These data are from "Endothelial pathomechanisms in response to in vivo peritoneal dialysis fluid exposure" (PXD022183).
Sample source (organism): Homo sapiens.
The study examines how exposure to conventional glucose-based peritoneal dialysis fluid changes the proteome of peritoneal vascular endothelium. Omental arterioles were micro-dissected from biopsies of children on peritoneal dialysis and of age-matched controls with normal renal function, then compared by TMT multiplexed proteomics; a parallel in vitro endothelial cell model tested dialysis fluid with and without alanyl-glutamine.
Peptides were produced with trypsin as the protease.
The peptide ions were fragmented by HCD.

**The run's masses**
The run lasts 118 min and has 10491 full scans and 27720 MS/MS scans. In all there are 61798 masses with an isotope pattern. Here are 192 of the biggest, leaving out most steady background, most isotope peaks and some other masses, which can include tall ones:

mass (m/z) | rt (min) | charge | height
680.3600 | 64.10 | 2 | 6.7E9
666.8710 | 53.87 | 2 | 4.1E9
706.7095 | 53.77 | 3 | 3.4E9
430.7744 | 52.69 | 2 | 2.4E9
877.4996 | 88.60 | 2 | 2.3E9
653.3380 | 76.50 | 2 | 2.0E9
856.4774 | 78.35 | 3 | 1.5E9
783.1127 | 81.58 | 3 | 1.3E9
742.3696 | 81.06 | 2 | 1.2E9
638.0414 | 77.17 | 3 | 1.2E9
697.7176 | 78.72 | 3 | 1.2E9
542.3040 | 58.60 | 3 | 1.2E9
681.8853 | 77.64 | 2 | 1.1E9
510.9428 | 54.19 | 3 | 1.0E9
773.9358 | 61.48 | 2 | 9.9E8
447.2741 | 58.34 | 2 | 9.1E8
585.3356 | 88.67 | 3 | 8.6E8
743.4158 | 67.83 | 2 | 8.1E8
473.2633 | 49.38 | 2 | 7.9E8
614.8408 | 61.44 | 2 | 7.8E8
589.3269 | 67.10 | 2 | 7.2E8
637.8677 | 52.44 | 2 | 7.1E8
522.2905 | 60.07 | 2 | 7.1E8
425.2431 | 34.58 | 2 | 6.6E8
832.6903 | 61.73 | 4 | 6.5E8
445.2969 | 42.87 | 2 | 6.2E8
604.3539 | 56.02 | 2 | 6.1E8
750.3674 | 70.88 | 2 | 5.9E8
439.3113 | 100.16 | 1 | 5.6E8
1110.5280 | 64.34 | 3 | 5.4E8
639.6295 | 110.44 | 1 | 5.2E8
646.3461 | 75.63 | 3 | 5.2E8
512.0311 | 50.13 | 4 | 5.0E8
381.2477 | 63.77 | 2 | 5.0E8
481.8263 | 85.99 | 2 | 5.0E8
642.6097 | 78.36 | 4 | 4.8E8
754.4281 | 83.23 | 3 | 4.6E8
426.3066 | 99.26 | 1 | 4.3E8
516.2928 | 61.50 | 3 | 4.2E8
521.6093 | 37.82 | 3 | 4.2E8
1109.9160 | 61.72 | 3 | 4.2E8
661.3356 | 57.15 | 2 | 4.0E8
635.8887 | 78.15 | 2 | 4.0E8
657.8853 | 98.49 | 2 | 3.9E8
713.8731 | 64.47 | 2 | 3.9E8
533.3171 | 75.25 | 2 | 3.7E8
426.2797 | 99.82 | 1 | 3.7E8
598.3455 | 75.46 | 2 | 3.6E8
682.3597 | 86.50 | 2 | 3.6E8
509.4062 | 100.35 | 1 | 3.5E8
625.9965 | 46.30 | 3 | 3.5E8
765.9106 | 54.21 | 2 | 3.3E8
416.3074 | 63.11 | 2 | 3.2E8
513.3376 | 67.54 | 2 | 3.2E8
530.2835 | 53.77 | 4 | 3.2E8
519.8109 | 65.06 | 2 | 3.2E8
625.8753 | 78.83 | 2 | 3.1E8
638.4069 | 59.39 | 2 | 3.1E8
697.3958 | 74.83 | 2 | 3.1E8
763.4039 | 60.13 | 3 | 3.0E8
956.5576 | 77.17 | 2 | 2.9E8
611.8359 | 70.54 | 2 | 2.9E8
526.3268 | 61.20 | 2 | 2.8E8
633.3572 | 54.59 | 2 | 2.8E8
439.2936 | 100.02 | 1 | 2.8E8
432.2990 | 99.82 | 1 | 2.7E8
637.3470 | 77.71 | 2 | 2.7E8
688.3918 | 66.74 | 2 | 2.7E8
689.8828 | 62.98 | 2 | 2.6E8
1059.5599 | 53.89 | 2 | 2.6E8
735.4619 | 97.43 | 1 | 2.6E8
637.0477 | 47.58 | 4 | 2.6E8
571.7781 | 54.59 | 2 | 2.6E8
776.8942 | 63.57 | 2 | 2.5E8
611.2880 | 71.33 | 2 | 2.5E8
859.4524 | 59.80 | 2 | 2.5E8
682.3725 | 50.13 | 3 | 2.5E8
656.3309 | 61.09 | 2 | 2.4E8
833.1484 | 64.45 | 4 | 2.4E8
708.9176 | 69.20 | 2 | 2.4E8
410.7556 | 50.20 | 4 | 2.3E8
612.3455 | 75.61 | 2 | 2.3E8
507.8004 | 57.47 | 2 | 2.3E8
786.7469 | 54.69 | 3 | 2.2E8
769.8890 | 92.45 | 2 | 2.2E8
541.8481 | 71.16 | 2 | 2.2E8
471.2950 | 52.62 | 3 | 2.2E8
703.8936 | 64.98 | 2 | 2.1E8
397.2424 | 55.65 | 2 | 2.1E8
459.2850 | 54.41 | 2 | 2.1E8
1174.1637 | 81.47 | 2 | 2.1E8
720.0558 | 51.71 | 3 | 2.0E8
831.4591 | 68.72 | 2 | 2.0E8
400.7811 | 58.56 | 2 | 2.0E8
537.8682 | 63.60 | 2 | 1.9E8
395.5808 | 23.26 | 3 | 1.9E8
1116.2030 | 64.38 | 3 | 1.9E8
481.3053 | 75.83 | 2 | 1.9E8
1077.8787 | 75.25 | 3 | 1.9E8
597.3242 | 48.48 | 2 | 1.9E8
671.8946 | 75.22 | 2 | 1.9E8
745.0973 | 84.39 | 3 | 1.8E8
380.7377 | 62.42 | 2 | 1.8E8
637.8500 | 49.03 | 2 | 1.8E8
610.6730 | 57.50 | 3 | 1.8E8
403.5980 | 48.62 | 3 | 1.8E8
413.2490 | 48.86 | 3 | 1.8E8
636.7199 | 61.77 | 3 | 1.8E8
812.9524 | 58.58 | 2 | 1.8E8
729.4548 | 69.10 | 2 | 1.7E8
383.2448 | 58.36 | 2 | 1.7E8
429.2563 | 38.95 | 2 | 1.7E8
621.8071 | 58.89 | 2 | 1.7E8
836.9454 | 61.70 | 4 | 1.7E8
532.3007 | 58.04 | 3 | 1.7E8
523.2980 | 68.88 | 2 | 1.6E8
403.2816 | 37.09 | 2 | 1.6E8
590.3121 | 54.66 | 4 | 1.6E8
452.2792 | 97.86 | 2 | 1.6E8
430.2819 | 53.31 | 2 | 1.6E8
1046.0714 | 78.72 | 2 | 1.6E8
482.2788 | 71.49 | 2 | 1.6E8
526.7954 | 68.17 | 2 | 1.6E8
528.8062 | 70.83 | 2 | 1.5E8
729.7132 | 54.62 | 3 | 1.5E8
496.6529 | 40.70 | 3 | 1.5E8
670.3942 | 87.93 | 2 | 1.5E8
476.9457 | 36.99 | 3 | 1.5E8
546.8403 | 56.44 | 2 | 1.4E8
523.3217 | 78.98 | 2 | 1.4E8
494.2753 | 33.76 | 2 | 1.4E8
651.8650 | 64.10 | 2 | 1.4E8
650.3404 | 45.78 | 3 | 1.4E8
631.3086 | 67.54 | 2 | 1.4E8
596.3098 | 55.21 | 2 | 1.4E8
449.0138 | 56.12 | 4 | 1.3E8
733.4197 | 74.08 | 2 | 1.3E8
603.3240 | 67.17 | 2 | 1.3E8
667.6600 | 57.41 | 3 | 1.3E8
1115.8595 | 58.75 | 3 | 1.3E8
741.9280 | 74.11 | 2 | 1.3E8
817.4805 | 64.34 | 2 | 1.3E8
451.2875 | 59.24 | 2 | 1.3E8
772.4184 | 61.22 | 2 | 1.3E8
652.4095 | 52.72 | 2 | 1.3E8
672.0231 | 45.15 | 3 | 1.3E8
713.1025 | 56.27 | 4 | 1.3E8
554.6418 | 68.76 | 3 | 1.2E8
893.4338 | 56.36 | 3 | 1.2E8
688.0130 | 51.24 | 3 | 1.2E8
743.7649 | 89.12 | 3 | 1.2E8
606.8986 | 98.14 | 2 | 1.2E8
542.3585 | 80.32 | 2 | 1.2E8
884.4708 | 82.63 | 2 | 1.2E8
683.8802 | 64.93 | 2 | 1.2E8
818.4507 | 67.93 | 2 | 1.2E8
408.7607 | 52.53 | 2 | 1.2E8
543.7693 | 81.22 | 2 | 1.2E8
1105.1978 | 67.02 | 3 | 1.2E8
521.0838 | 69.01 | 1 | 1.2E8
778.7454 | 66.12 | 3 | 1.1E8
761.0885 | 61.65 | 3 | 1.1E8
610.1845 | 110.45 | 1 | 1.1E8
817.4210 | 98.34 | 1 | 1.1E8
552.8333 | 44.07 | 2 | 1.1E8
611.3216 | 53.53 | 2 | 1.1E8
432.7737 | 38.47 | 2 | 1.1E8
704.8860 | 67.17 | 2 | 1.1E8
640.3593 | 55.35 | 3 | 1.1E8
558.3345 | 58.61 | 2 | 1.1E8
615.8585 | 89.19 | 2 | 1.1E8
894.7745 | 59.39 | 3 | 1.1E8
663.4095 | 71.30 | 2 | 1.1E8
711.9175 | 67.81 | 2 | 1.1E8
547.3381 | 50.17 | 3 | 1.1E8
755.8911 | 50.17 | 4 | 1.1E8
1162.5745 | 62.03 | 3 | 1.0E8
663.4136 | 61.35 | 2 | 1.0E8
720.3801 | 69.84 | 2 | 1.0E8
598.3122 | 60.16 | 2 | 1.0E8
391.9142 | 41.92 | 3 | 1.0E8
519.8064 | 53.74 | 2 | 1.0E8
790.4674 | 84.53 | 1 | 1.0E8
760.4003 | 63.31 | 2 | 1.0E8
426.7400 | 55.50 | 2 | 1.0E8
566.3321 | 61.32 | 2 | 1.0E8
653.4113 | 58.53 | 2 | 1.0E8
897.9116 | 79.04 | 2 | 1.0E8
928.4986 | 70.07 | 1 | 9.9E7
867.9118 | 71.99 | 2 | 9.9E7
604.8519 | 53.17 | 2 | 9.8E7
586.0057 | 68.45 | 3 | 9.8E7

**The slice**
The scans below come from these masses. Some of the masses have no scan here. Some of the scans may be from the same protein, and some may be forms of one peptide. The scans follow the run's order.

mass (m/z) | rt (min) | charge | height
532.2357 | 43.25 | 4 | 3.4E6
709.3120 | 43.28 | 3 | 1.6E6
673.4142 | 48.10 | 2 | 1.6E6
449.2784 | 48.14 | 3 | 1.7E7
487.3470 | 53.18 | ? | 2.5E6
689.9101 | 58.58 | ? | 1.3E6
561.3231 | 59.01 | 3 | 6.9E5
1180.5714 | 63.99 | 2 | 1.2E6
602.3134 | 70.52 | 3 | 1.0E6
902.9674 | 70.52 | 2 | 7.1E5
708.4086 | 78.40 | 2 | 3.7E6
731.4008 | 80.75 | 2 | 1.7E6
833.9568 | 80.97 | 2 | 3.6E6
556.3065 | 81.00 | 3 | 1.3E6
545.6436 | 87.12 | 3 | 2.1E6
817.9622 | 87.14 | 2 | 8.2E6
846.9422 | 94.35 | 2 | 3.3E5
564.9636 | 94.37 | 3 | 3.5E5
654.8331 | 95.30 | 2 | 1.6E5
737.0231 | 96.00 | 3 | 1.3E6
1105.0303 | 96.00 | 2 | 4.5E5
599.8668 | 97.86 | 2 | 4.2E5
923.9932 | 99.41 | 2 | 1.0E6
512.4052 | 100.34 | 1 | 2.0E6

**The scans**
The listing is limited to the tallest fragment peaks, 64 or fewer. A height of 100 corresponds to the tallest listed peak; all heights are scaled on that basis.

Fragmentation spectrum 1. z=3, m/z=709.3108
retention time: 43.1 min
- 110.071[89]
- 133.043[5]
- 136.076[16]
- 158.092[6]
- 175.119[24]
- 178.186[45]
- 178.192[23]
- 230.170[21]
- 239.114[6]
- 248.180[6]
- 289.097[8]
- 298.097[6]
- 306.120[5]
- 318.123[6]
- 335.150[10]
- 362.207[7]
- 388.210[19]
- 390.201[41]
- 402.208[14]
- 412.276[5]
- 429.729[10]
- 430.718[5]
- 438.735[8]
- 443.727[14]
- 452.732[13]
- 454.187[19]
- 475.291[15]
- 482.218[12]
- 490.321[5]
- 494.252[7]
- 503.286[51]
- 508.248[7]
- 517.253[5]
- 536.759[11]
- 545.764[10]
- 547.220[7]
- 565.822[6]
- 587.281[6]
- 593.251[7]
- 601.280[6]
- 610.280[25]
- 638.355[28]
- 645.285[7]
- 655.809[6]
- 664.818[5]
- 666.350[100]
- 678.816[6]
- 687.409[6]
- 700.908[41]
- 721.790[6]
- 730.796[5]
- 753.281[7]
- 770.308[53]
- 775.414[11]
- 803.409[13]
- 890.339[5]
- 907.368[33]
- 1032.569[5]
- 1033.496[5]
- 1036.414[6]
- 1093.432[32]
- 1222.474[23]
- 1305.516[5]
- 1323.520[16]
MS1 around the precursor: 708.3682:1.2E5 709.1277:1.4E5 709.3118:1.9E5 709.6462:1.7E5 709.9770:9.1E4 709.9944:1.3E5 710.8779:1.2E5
Proposed peptides: {"(+229.16)-C(+57.02)LYHTEGEHC(+57.02)QFC(+57.02)R": "99%"}
From: Laminin subunit beta-1 (LAMB1, P07942)
Identified fragments: immonium H at 110.071 | immonium C(cam) at 133.043 | immonium Y at 136.076 | y1-NH3 at 158.092 | y1 at 175.119 | cleaved tag at 230.170 | internal-HT at 239.114 | internal-C(+57.02)Q at 289.097 | internal-HC(+57.02) at 298.097 | y2-NH3 at 318.123 | y2 at 335.150 | a1 at 362.207 | b1 at 390.201 | b4^2 at 402.208 | b5-H2O^2 at 443.727 | b5^2 at 452.732 | y6^2 at 454.187 | a2 at 475.291 | y3 at 482.218 | b2 at 503.286 | b6-H2O^2 at 508.248 | b6^2 at 517.253 | b7-H2O^2 at 536.759 | b7^2 at 545.764 | y8^2 at 547.220 | y4-NH3 at 593.251 | b8-H2O^2 at 601.280 | y4 at 610.280 | a3 at 638.355 | b3 at 666.350 | b9^2 at 678.816 | y11-H2O^2 at 721.790 | y11^2 at 730.796 | y5-NH3 at 753.281 | y5 at 770.308 | a4 at 775.414 | b4 at 803.409 | y6-NH3 at 890.339 | y6 at 907.368 | b6 at 1033.496 | y7 at 1036.414 | y8 at 1093.432 | y9 at 1222.474 | y10-H2O at 1305.516 | y10 at 1323.520

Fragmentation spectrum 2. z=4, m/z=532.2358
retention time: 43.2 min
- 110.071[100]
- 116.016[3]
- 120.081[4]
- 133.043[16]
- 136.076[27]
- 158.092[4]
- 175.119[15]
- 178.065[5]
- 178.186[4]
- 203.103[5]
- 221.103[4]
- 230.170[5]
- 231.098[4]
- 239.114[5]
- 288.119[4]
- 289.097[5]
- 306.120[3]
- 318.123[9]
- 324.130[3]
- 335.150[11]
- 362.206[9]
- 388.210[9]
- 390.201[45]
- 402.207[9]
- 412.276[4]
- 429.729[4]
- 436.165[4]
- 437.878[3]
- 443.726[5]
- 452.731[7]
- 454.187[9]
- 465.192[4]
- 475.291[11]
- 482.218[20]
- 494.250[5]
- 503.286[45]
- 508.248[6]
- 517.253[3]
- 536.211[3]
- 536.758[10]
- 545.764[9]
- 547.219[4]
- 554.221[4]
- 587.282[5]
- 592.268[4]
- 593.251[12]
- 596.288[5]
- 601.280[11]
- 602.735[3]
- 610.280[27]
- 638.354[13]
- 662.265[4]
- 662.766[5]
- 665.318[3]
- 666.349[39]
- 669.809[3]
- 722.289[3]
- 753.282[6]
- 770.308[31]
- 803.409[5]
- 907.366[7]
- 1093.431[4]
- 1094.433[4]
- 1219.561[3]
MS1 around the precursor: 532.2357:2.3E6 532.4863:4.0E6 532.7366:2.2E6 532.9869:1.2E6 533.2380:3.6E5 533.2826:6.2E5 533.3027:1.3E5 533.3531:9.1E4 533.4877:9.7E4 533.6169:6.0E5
The same neutral mass as scan 1, at another charge and at about the same time. Shared peaks include scan 1's y2, y3, y4, y5, y6, y6^2, y8 and y8^2.
Proposed peptides: {"(+229.16)-C(+57.02)LYHTEGEHC(+57.02)QFC(+57.02)R": "99%"}
From: Laminin subunit beta-1 (LAMB1, P07942)
Identified fragments: immonium H at 110.071 | immonium F at 120.081 | immonium C(cam) at 133.043 | immonium Y at 136.076 | y1-NH3 at 158.092 | y1 at 175.119 | internal-TE-CO at 203.103 | internal-HT-H2O at 221.103 | cleaved tag at 230.170 | internal-TE at 231.098 | internal-HT at 239.114 | internal-TEG at 288.119 | internal-C(+57.02)Q at 289.097 | internal-GEH-H2O at 306.120 | y2-NH3 at 318.123 | internal-GEH at 324.130 | y2 at 335.150 | a1 at 362.206 | b1 at 390.201 | b4^2 at 402.207 | internal-C(+57.02)QF at 436.165 | b5-H2O^2 at 443.726 | b5^2 at 452.731 | y6^2 at 454.187 | y3-NH3 at 465.192 | a2 at 475.291 | y3 at 482.218 | b2 at 503.286 | b6-H2O^2 at 508.248 | b6^2 at 517.253 | b7-H2O^2 at 536.758 | b7^2 at 545.764 | y8^2 at 547.219 | y4-H2O at 592.268 | y4-NH3 at 593.251 | b8-H2O^2 at 601.280 | y9-H2O^2 at 602.735 | y4 at 610.280 | a3 at 638.354 | y10^2 at 662.265 | y10^2 iso1 at 662.766 | b3 at 666.349 | b9-H2O^2 at 669.809 | y5-NH3 at 753.282 | y5 at 770.308 | b4 at 803.409 | y6 at 907.366 | y8 at 1093.431 | y8 iso1 at 1094.433 | b8 at 1219.561

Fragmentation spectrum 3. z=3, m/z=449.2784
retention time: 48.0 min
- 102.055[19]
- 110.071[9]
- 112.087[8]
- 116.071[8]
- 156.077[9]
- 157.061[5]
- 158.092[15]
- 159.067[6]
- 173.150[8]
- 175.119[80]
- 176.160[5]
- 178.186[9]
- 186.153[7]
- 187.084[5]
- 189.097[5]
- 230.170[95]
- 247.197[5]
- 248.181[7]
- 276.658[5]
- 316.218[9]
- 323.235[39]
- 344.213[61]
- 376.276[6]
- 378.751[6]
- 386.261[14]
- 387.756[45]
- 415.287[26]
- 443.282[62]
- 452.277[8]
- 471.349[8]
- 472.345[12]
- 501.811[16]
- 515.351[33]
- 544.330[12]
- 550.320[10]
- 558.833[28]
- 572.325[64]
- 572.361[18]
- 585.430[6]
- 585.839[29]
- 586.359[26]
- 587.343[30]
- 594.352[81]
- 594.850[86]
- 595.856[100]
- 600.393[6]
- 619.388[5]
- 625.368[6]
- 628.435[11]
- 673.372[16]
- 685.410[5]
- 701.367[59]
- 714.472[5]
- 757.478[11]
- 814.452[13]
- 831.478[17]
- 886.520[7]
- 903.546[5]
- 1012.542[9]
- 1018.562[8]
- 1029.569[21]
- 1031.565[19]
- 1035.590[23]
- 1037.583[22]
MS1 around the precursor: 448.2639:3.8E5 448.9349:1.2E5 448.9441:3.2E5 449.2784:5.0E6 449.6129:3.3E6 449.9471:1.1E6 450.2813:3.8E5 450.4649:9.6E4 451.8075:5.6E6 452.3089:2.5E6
Proposed peptides: {"(+229.16)-NVEELK(+229.16)R": "99%"}
From: Laminin subunit beta-1 (LAMB1, P07942)
Identified fragments: immonium E at 102.055 | immonium R-NH3 at 112.087 | y1-NH3 at 158.092 | y1 at 175.119 | cleaved tag at 230.170 | a1 at 316.218 | y3^2 at 323.235 | b1 at 344.213 | y4-H2O^2 at 378.751 | y4^2 at 387.756 | a2 at 415.287 | b2 at 443.282 | y5^2 at 452.277 | internal-LK(+229.16) at 471.349 | y6^2 at 501.811 | y2-NH3 at 515.351 | a3 at 544.330 | b3 at 572.325 | b6^2 at 586.359 | internal-ELK(+229.16) at 600.393 | y3-NH3 at 628.435 | a4 at 673.372 | b4 at 701.367 | y4-NH3 at 757.478 | b5 at 814.452 | y5-NH3 at 886.520 | y5 at 903.546

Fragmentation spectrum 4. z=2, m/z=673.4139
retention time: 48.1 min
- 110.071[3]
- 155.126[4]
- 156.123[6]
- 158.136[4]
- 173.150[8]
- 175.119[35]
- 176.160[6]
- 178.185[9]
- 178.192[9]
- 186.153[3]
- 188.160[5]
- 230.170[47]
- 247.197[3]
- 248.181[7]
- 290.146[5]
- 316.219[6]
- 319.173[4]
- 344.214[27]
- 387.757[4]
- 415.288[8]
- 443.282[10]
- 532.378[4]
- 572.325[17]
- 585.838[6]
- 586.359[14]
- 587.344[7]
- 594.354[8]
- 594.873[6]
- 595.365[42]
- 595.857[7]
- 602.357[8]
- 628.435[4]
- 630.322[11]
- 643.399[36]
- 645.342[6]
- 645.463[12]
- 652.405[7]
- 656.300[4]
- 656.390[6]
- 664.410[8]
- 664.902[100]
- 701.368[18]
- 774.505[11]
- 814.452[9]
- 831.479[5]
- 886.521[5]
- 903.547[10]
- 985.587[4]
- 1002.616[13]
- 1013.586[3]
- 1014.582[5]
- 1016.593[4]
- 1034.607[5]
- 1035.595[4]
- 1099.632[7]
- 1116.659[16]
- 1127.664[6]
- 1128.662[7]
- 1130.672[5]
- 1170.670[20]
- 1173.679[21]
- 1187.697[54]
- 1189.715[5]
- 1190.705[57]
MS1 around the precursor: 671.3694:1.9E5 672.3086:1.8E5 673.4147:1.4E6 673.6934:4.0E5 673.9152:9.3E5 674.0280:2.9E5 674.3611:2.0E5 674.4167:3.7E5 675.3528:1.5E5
Same neutral mass as scan 3, in a different charge state and at about the same time. Shared peaks include that scan's b2, b3, b4, b5, b6^2, y1, y4^2 and y5.
Proposed peptides: {"(+229.16)-NVEELK(+229.16)R": "99%"}
From: Laminin subunit beta-1 (LAMB1, P07942)
Identified fragments: y1 at 175.119 | cleaved tag at 230.170 | a1 at 316.219 | b1 at 344.214 | y4^2 at 387.757 | a2 at 415.288 | b2 at 443.282 | y2 at 532.378 | b3 at 572.325 | b6^2 at 586.359 | y3-NH3 at 628.435 | y3 at 645.463 | precursor-H2O^2 at 664.410 | precursor-NH3^2 at 664.902 | b4 at 701.368 | y4 at 774.505 | b5 at 814.452 | y5-NH3 at 886.521 | y5 at 903.547 | y6-NH3 at 985.587 | y6 at 1002.616

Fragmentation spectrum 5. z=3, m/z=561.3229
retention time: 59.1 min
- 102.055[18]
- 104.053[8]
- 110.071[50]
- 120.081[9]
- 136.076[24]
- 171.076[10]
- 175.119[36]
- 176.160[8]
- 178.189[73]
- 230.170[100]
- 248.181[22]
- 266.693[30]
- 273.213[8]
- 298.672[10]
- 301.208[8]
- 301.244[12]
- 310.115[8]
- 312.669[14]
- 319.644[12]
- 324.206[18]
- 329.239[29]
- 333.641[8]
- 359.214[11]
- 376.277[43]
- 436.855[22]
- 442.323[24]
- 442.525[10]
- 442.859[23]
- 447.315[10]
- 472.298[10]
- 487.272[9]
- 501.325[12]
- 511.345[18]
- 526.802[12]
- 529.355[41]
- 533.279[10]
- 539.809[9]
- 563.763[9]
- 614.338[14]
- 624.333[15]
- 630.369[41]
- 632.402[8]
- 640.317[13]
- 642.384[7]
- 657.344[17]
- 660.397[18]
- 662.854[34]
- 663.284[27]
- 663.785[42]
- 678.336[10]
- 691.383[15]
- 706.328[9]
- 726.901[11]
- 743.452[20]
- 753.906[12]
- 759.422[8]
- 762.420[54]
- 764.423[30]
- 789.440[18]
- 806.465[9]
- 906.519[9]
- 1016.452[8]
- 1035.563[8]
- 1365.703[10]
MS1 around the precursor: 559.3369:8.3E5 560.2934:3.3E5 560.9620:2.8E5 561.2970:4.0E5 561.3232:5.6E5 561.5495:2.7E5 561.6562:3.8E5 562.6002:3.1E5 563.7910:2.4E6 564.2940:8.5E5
Proposed peptides: {"(+229.16)-ATVELYEDRK(+229.16)": "99%"}
From: [Pyruvate dehydrogenase (acetyl-transferring)] kinase isozyme 3, mitochondrial (PDK3, Q15120)
Identified fragments: immonium E at 102.055 | immonium Y at 136.076 | cleaved tag at 230.170 | y2^2 at 266.693 | a1 at 273.213 | b1 at 301.208 | y3^2 at 324.206 | y1 at 376.277 | b3 at 501.325 | y6^2 at 526.802 | b4 at 630.369 | y9^2 at 691.383 | b5 at 743.452 | y4-NH3 at 759.422 | b6 at 906.519 | b7 at 1035.563

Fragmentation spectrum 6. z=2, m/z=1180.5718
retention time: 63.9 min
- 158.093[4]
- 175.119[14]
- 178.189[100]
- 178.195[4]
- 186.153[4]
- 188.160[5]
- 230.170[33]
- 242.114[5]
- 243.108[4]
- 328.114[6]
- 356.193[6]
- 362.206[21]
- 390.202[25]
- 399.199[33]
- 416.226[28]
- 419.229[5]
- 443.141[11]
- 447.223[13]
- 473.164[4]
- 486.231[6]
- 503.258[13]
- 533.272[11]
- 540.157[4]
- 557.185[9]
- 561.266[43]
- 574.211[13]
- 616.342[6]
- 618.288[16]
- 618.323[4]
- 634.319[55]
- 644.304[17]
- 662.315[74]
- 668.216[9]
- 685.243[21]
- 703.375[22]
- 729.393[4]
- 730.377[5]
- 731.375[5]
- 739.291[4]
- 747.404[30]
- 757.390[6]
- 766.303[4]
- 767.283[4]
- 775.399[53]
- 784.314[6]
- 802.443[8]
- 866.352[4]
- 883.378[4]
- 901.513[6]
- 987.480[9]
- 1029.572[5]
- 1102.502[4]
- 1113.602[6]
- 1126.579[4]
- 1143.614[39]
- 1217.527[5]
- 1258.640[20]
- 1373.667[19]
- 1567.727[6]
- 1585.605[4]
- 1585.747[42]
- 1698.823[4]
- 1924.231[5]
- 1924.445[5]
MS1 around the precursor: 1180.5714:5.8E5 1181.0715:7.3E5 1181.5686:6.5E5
Proposed peptides: {"(+229.16)-C(+57.02)GNTIPDDDNQVVSLSPGSR": "99%"}
From: Laminin subunit beta-1 (LAMB1, P07942)
Identified fragments: y1-NH3 at 158.093 | y1 at 175.119 | cleaved tag at 230.170 | internal-SPG at 242.114 | internal-NQ at 243.108 | internal-PDD at 328.114 | a1 at 362.206 | b1 at 390.202 | y4-NH3 at 399.199 | y4 at 416.226 | a2 at 419.229 | internal-PDDD at 443.141 | b2 at 447.223 | internal-DDNQ at 473.164 | y5-NH3 at 486.231 | y5 at 503.258 | a3 at 533.272 | internal-PDDDN at 557.185 | b3 at 561.266 | y6 at 616.342 | a4 at 634.319 | b4-H2O at 644.304 | b4 at 662.315 | internal-PDDDNQ at 685.243 | y7 at 703.375 | a5 at 747.404 | b5-H2O at 757.390 | b5 at 775.399 | y8 at 802.443 | y9 at 901.513 | b7 at 987.480 | y10 at 1029.572 | b8 at 1102.502 | y11-NH3 at 1126.579 | y11 at 1143.614 | b9 at 1217.527 | y12 at 1258.640 | y13 at 1373.667 | y15-H2O at 1567.727 | y15 at 1585.747 | y16 at 1698.823

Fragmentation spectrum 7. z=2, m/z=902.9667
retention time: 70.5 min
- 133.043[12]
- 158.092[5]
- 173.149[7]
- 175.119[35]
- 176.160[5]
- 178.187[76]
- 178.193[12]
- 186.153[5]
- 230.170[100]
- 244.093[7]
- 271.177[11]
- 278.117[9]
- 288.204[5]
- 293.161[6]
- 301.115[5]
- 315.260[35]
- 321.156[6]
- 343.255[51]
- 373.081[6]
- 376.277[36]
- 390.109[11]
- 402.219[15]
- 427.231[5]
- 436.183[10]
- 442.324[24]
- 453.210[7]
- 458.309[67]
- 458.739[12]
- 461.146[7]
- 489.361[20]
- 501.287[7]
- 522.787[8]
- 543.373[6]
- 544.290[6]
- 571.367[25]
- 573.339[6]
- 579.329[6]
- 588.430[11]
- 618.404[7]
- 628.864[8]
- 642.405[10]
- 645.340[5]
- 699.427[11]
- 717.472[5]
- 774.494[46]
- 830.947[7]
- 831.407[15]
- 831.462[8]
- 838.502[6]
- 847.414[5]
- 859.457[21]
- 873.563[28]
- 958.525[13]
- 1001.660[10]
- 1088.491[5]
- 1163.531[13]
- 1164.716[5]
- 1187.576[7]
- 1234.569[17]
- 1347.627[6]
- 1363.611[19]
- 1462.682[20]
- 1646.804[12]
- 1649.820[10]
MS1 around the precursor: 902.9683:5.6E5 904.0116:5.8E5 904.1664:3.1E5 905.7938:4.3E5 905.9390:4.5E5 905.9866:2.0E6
Proposed peptides: {"(+229.16)-IVEAGC(+57.02)VC(+57.02)NDAVIR": "99%"}
From: Calcium-transporting ATPase type 2C member 1 (ATP2C1, P98194)
Identified fragments: immonium C(cam) at 133.043 | y1-NH3 at 158.092 | y1 at 175.119 | cleaved tag at 230.170 | y2-NH3 at 271.177 | y2 at 288.204 | internal-NDA at 301.115 | a1 at 315.260 | b1 at 343.255 | internal-C(+57.02)ND at 390.109 | b2 at 442.324 | y4 at 458.309 | internal-C(+57.02)NDA at 461.146 | a3 at 543.373 | b3 at 571.367 | y5 at 573.339 | b4 at 642.405 | b5 at 699.427 | a6 at 831.462 | y7 at 847.414 | b6 at 859.457 | b7 at 958.525 | y9-H2O at 1088.491 | y10 at 1163.531 | y11 at 1234.569 | b10 at 1347.627 | y12 at 1363.611 | y13 at 1462.682

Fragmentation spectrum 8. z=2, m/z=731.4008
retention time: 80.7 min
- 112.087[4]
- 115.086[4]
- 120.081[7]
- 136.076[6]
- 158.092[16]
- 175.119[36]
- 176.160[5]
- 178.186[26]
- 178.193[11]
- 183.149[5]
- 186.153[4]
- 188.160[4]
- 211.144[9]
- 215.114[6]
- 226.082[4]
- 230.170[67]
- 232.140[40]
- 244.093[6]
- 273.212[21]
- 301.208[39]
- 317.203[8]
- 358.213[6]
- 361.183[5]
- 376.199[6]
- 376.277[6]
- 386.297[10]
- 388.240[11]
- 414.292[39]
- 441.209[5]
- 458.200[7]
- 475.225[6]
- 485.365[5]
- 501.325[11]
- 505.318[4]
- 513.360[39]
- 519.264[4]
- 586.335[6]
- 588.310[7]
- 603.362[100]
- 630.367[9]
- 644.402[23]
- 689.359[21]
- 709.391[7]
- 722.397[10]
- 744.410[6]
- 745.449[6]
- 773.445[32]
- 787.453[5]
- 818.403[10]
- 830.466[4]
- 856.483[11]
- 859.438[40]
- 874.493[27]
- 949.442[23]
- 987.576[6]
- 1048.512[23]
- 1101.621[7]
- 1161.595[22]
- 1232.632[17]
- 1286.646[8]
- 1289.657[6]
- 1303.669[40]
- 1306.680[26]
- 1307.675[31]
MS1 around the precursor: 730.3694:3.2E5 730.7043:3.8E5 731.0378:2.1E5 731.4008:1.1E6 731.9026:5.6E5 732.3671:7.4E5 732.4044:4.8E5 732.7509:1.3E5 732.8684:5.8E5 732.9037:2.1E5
Proposed peptides: {"(+229.16)-ALVMETLNEGR": "99%"}
From: RUS family member 1 (RUSF1, Q96GQ5)
Identified fragments: immonium R-NH3 at 112.087 | y1-NH3 at 158.092 | y1 at 175.119 | y2-NH3 at 215.114 | internal-NE-H2O at 226.082 | cleaved tag at 230.170 | y2 at 232.140 | internal-NE at 244.093 | a1 at 273.212 | b1 at 301.208 | y3 at 361.183 | a2 at 386.297 | b2 at 414.292 | y4-NH3 at 458.200 | y4 at 475.225 | a3 at 485.365 | b3 at 513.360 | y5 at 588.310 | b4 at 644.402 | y6 at 689.359 | precursor-H2O^2 at 722.397 | a5 at 745.449 | b5 at 773.445 | y7 at 818.403 | b6-H2O at 856.483 | b6 at 874.493 | y8 at 949.442 | b7 at 987.576 | y9 at 1048.512 | b8 at 1101.621 | y10 at 1161.595

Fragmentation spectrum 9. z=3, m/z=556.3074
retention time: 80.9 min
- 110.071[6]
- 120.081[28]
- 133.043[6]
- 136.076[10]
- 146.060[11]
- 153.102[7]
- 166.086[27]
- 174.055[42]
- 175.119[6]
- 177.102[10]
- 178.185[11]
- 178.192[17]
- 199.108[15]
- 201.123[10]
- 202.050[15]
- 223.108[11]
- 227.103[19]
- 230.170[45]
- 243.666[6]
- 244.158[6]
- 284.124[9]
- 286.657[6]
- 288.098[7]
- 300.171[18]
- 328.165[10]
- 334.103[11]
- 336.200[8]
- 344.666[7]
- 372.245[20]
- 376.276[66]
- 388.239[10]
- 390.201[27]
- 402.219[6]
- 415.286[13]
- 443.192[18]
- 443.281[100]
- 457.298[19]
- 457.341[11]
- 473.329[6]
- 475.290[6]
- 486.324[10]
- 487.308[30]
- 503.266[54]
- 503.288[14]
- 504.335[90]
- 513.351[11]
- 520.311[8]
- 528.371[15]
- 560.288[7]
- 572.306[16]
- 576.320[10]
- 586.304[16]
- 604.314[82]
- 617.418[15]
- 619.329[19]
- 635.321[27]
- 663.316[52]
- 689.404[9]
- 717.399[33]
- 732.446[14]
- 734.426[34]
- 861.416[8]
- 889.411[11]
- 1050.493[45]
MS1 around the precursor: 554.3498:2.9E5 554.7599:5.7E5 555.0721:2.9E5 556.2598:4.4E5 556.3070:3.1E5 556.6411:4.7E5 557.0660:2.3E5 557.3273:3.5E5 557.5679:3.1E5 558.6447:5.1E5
Proposed peptides: {"(+229.16)-SADTLW(+31.99)DIQK(+229.16)": "90%"}
From: L-lactate dehydrogenase B chain (LDHB, P07195)
Identified fragments: cleaved tag at 230.170 | y2-NH3^2 at 244.158 | y1 at 376.276 | b2 at 388.239 | y2-H2O at 486.324 | y2-NH3 at 487.308 | b3 at 503.266 | y2 at 504.335 | a4 at 576.320 | b4-H2O at 586.304 | b4 at 604.314 | y3 at 617.418 | a5 at 689.404 | b5 at 717.399 | y4 at 732.446 | b7 at 1050.493

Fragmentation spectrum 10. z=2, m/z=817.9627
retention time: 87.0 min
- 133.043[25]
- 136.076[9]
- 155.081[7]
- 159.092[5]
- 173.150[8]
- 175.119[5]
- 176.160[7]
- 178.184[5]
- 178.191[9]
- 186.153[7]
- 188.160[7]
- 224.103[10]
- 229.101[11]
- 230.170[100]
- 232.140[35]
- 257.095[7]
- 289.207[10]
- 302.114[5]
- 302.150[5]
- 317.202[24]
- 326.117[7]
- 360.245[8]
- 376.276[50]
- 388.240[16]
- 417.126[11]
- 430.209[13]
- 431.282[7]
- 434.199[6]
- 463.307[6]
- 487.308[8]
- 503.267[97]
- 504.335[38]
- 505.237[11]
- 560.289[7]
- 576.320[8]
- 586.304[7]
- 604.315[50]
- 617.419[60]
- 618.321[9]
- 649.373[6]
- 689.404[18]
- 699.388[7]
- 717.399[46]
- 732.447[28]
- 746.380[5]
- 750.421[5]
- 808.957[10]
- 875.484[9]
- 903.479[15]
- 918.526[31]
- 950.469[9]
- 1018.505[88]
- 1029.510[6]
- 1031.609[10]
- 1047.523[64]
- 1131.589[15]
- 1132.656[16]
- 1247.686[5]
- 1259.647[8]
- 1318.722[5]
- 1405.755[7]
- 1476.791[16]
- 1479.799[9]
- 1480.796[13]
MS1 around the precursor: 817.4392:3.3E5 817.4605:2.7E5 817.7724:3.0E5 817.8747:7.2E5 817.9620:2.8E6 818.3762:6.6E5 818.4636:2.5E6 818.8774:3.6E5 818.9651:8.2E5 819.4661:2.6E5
Relative to scan 9, the neutral mass is about 31.99 Da lighter. Recurring here: scan 9's b2, b3, b4, b5, y1, y2, y3 and y4. Shifted by that mass: that scan's b7 to 1018.505.
Proposed peptides: {"(+229.16)-SADTLWDIQK(+229.16)": "99%"}
From: L-lactate dehydrogenase B chain (LDHB, P07195)
Identified fragments: immonium W at 159.092 | cleaved tag at 230.170 | a1 at 289.207 | internal-WD at 302.114 | b1 at 317.202 | a2 at 360.245 | y1 at 376.276 | b2 at 388.240 | y2-NH3 at 487.308 | b3 at 503.267 | y2 at 504.335 | a4 at 576.320 | b4-H2O at 586.304 | b4 at 604.315 | y3 at 617.419 | a5 at 689.404 | b5-H2O at 699.388 | b5 at 717.399 | y4 at 732.447 | precursor-H2O^2 at 808.957 | a6 at 875.484 | b6 at 903.479 | y5 at 918.526 | b7 at 1018.505 | y6 at 1031.609 | b8 at 1131.589 | y7 at 1132.656 | y8 at 1247.686 | b9 at 1259.647 | y9 at 1318.722

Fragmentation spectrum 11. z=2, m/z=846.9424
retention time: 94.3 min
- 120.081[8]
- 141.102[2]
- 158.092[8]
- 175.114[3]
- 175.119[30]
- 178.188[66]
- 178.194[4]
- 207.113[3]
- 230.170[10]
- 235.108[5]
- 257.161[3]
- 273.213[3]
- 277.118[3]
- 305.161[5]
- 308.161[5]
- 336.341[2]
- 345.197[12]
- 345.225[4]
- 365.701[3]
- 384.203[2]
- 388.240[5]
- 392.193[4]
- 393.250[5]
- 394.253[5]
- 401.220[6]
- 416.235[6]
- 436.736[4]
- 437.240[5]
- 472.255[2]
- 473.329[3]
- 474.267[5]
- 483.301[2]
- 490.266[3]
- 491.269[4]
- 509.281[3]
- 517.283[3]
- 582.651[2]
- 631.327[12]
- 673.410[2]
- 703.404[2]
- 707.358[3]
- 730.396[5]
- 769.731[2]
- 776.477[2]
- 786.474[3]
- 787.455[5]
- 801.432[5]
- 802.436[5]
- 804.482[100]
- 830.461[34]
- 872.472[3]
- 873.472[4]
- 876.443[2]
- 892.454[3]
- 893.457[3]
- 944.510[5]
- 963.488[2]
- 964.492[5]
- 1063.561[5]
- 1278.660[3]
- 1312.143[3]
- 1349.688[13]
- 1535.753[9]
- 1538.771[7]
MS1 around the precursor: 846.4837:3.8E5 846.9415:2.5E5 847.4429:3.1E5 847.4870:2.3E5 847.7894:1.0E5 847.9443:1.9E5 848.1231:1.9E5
Proposed peptides: {"(+229.16)-DATNVAAAFEEAVR": "99%"}
From: Ras-related protein Rab-9A (RAB9A, P51151)
Identified fragments: immonium F at 120.081 | y1-NH3 at 158.092 | y1 at 175.119 | cleaved tag at 230.170 | y2-NH3 at 257.161 | b1 at 345.197 | y3 at 345.225 | a2 at 388.240 | b2 at 416.235 | y4 at 474.267 | b3 at 517.283 | b4 at 631.327 | b5 at 730.396 | b6 at 801.432 | b7 at 872.472 | y8 at 892.454 | y8 iso1 at 893.457 | y9 at 963.488

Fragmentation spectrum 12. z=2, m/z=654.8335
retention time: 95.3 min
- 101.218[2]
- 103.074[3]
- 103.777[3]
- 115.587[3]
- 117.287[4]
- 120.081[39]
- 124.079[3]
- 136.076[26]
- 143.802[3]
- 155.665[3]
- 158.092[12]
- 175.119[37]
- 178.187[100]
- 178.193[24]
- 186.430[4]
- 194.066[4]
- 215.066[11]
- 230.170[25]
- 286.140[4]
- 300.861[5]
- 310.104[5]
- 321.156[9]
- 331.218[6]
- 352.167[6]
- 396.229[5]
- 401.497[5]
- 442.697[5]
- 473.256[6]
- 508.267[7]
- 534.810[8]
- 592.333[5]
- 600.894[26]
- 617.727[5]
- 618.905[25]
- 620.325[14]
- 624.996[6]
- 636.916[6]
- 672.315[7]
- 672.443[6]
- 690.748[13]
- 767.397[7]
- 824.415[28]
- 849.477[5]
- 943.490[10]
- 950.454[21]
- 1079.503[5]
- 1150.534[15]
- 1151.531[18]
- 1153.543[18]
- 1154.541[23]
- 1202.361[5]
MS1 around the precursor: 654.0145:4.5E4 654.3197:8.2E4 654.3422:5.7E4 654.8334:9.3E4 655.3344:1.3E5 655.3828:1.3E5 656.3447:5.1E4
Proposed peptides: {"(+229.16)-EGGFFGFYR": "99%"}
From: Solute carrier family 25 member 16 (SLC25A16, P16260)
Identified fragments: immonium F at 120.081 | immonium Y at 136.076 | y1-NH3 at 158.092 | y1 at 175.119 | cleaved tag at 230.170 | y2-NH3 at 321.156 | a1 at 331.218 | internal-GFF at 352.167 | b3 at 473.256 | a4 at 592.333 | b4 at 620.325 | y5-NH3 at 672.315 | b5 at 767.397 | b6 at 824.415 | y8 at 950.454

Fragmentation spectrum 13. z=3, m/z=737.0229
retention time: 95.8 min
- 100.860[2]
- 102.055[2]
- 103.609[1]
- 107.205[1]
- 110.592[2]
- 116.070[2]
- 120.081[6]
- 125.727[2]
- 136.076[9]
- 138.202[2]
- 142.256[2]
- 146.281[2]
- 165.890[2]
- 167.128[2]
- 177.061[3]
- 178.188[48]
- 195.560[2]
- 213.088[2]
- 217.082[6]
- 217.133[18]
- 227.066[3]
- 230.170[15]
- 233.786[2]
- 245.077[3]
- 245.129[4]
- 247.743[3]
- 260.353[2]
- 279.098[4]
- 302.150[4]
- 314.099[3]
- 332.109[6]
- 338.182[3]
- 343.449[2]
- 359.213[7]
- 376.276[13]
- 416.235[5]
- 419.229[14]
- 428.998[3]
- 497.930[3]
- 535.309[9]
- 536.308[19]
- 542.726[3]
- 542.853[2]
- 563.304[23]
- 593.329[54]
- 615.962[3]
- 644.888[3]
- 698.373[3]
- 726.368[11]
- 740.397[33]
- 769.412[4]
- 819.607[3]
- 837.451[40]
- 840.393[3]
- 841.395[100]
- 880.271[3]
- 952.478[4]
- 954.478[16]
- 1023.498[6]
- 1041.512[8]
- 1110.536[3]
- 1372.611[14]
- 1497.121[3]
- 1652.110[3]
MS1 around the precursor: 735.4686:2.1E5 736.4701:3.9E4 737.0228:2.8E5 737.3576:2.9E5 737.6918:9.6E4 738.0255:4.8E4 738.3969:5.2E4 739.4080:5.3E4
Proposed peptides: {"(+229.16)-EGFYDLSSEDPFGC(+57.02)K(+229.16)": "99%"}
From: Laminin subunit beta-1 (LAMB1, P07942)
Identified fragments: immonium E at 102.055 | immonium F at 120.081 | immonium Y at 136.076 | internal-DP at 213.088 | internal-SE at 217.082 | internal-PF-CO at 217.133 | internal-ED-H2O at 227.066 | cleaved tag at 230.170 | internal-ED at 245.077 | internal-PF at 245.129 | internal-YD at 279.098 | internal-PFG at 302.150 | internal-SED-H2O at 314.099 | internal-SED at 332.109 | b1 at 359.213 | y1 at 376.276 | b2 at 416.235 | y5^2 at 419.229 | a3 at 535.309 | y2 at 536.308 | b3 at 563.304 | y3 at 593.329 | a4 at 698.373 | b4 at 726.368 | y4 at 740.397 | y5 at 837.451 | b5 at 841.395 | y6 at 952.478 | b6 at 954.478 | b7-H2O at 1023.498 | b7 at 1041.512 | b8-H2O at 1110.536 | b10 at 1372.611

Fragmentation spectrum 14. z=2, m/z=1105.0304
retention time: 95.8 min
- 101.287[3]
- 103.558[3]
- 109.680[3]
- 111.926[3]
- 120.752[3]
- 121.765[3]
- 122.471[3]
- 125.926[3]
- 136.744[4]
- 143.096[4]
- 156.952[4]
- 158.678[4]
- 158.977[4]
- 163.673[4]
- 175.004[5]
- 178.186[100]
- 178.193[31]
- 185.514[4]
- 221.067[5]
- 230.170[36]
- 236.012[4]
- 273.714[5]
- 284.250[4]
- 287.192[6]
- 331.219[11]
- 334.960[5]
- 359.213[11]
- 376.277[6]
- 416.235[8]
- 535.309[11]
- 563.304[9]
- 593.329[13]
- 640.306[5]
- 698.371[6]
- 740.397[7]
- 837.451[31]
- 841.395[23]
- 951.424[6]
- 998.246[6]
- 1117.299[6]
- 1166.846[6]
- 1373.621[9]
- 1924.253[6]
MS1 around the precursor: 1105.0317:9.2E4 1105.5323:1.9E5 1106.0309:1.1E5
Same neutral mass as scan 13, in a different charge state and at about the same time. Shared peaks include that scan's b1, b2, b3, b5, y1, y3, y4 and y5.
Proposed peptides: {"(+229.16)-EGFYDLSSEDPFGC(+57.02)K(+229.16)": "99%"}
From: Laminin subunit beta-1 (LAMB1, P07942)
Identified fragments: cleaved tag at 230.170 | a1 at 331.219 | b1 at 359.213 | y1 at 376.277 | b2 at 416.235 | a3 at 535.309 | b3 at 563.304 | y3 at 593.329 | y4 at 740.397 | y5 at 837.451 | b5 at 841.395

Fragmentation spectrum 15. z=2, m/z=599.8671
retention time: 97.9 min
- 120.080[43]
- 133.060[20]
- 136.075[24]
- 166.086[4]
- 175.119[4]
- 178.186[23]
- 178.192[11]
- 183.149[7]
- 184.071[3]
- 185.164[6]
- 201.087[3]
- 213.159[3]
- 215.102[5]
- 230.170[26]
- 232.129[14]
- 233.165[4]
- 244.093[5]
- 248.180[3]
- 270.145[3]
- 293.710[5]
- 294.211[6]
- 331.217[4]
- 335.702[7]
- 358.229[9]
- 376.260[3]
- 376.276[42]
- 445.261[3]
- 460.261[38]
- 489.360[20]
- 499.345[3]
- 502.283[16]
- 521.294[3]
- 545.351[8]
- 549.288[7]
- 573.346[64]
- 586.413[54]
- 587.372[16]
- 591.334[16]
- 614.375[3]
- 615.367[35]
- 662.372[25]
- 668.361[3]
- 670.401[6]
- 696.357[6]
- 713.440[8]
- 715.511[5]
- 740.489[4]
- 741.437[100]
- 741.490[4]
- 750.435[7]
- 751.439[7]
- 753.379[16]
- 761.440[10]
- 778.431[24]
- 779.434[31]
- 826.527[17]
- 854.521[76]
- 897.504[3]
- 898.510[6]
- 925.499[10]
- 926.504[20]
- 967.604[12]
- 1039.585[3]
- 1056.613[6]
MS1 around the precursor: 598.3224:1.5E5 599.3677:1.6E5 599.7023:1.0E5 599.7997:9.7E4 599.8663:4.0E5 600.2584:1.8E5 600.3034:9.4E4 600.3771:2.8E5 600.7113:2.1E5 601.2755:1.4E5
Proposed peptides: {"(+229.16)-TEIPALLVN": "99%"}
From: Nuclear receptor-interacting protein 2 (NRIP2, Q9BQI9)
Identified fragments: y1 at 133.060 | y2-NH3 at 215.102 | cleaved tag at 230.170 | y2 at 232.129 | b1 at 331.217 | b2 at 460.261 | a3 at 545.351 | b3 at 573.346 | b4 at 670.401 | a5 at 713.440 | b5 at 741.437 | a6 at 826.527 | b6 at 854.521 | b7 at 967.604

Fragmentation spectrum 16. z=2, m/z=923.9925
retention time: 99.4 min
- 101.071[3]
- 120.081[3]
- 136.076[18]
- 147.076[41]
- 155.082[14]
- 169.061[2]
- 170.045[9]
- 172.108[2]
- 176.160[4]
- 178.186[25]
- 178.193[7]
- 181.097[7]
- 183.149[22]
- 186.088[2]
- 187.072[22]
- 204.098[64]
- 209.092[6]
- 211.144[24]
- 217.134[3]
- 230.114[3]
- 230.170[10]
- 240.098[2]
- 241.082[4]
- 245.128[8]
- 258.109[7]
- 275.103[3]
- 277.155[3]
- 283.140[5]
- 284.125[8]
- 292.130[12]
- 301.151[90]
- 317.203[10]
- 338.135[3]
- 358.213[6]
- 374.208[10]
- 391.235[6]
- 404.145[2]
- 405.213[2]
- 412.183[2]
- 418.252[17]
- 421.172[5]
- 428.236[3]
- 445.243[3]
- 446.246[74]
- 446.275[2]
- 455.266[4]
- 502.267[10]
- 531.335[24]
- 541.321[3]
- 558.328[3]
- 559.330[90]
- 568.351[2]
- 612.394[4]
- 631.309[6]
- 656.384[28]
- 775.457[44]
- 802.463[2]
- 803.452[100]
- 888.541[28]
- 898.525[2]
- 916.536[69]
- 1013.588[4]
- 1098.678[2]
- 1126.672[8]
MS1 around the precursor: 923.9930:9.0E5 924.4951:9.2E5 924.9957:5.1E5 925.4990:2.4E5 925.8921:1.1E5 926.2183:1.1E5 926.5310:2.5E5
Proposed peptides: {"(+229.16)-SELPFLPLYQEPGQ": "99%"}
From: Nuclear receptor-interacting protein 2 (NRIP2, Q9BQI9)
Identified fragments: immonium Q at 101.071 | immonium F at 120.081 | immonium Y at 136.076 | y1 at 147.076 | internal-PG at 155.082 | internal-LP-CO at 183.149 | y2-H2O at 186.088 | y2-NH3 at 187.072 | y2 at 204.098 | internal-LP at 211.144 | internal-PF-CO at 217.134 | internal-QE-CO at 230.114 | cleaved tag at 230.170 | internal-QE-H2O at 240.098 | internal-PF at 245.128 | internal-QE at 258.109 | internal-LY at 277.155 | y3-H2O at 283.140 | y3-NH3 at 284.125 | internal-YQ at 292.130 | y3 at 301.151 | b1 at 317.203 | internal-LPF at 358.213 | internal-PLY at 374.208 | internal-LYQ at 405.213 | y4-H2O at 412.183 | a2 at 418.252 | internal-YQE at 421.172 | b2-H2O at 428.236 | b2 at 446.246 | internal-PFLP at 455.266 | internal-PLYQ at 502.267 | a3 at 531.335 | b3-H2O at 541.321 | b3 at 559.330 | internal-PFLPL at 568.351 | internal-PLYQE at 631.309 | b4 at 656.384 | a5 at 775.457 | b5 at 803.452 | a6 at 888.541 | b6-H2O at 898.525 | b6 at 916.536 | b7 at 1013.588 | a8 at 1098.678 | b8 at 1126.672

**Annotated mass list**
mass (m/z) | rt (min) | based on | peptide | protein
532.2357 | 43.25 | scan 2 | (+229.16)-C(+57.02)LYHTEGEHC(+57.02)QFC(+57.02)R | LAMB1
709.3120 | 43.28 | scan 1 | (+229.16)-C(+57.02)LYHTEGEHC(+57.02)QFC(+57.02)R | LAMB1
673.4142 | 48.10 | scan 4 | (+229.16)-NVEELK(+229.16)R | LAMB1
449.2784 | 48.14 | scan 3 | (+229.16)-NVEELK(+229.16)R | LAMB1
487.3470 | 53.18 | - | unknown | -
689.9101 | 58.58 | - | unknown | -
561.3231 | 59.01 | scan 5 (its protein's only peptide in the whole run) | (+229.16)-ATVELYEDRK(+229.16) | PDK3 (rests on one peptide)
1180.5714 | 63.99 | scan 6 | (+229.16)-C(+57.02)GNTIPDDDNQVVSLSPGSR | LAMB1
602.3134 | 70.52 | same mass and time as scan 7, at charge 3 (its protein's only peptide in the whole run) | (+229.16)-IVEAGC(+57.02)VC(+57.02)NDAVIR | ATP2C1 (rests on one peptide)
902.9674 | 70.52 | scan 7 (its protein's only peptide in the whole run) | (+229.16)-IVEAGC(+57.02)VC(+57.02)NDAVIR | ATP2C1 (rests on one peptide)
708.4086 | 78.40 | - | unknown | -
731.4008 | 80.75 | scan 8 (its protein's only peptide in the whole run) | (+229.16)-ALVMETLNEGR | RUSF1 (rests on one peptide)
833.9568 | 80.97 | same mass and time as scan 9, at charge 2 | (+229.16)-SADTLW(+31.99)DIQK(+229.16) | LDHB
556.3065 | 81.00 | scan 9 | (+229.16)-SADTLW(+31.99)DIQK(+229.16) | LDHB
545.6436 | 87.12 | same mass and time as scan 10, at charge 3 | (+229.16)-SADTLWDIQK(+229.16) | LDHB
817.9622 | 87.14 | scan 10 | (+229.16)-SADTLWDIQK(+229.16) | LDHB
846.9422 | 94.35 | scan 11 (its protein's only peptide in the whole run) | (+229.16)-DATNVAAAFEEAVR | RAB9A (rests on one peptide)
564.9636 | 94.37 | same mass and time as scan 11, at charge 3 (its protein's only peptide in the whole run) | (+229.16)-DATNVAAAFEEAVR | RAB9A (rests on one peptide)
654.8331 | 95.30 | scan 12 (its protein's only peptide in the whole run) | (+229.16)-EGGFFGFYR | SLC25A16 (rests on one peptide)
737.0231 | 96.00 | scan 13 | (+229.16)-EGFYDLSSEDPFGC(+57.02)K(+229.16) | LAMB1
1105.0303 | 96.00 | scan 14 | (+229.16)-EGFYDLSSEDPFGC(+57.02)K(+229.16) | LAMB1
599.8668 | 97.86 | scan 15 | (+229.16)-TEIPALLVN | NRIP2
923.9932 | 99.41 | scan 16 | (+229.16)-SELPFLPLYQEPGQ | NRIP2
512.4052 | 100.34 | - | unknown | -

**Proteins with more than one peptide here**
- Scans 1, 2, 3, 4, 6, 13 and 14: 4 peptides of Laminin subunit beta-1 (LAMB1, P07942). These scans cover residues 442-456, 643-662, 1000-1013 and 1654-1660 of its 1786 residues.
- Scans 15 and 16: 2 peptides of Nuclear receptor-interacting protein 2 (NRIP2, Q9BQI9). These scans cover residues 155-163 and 268-281 of its 281 residues.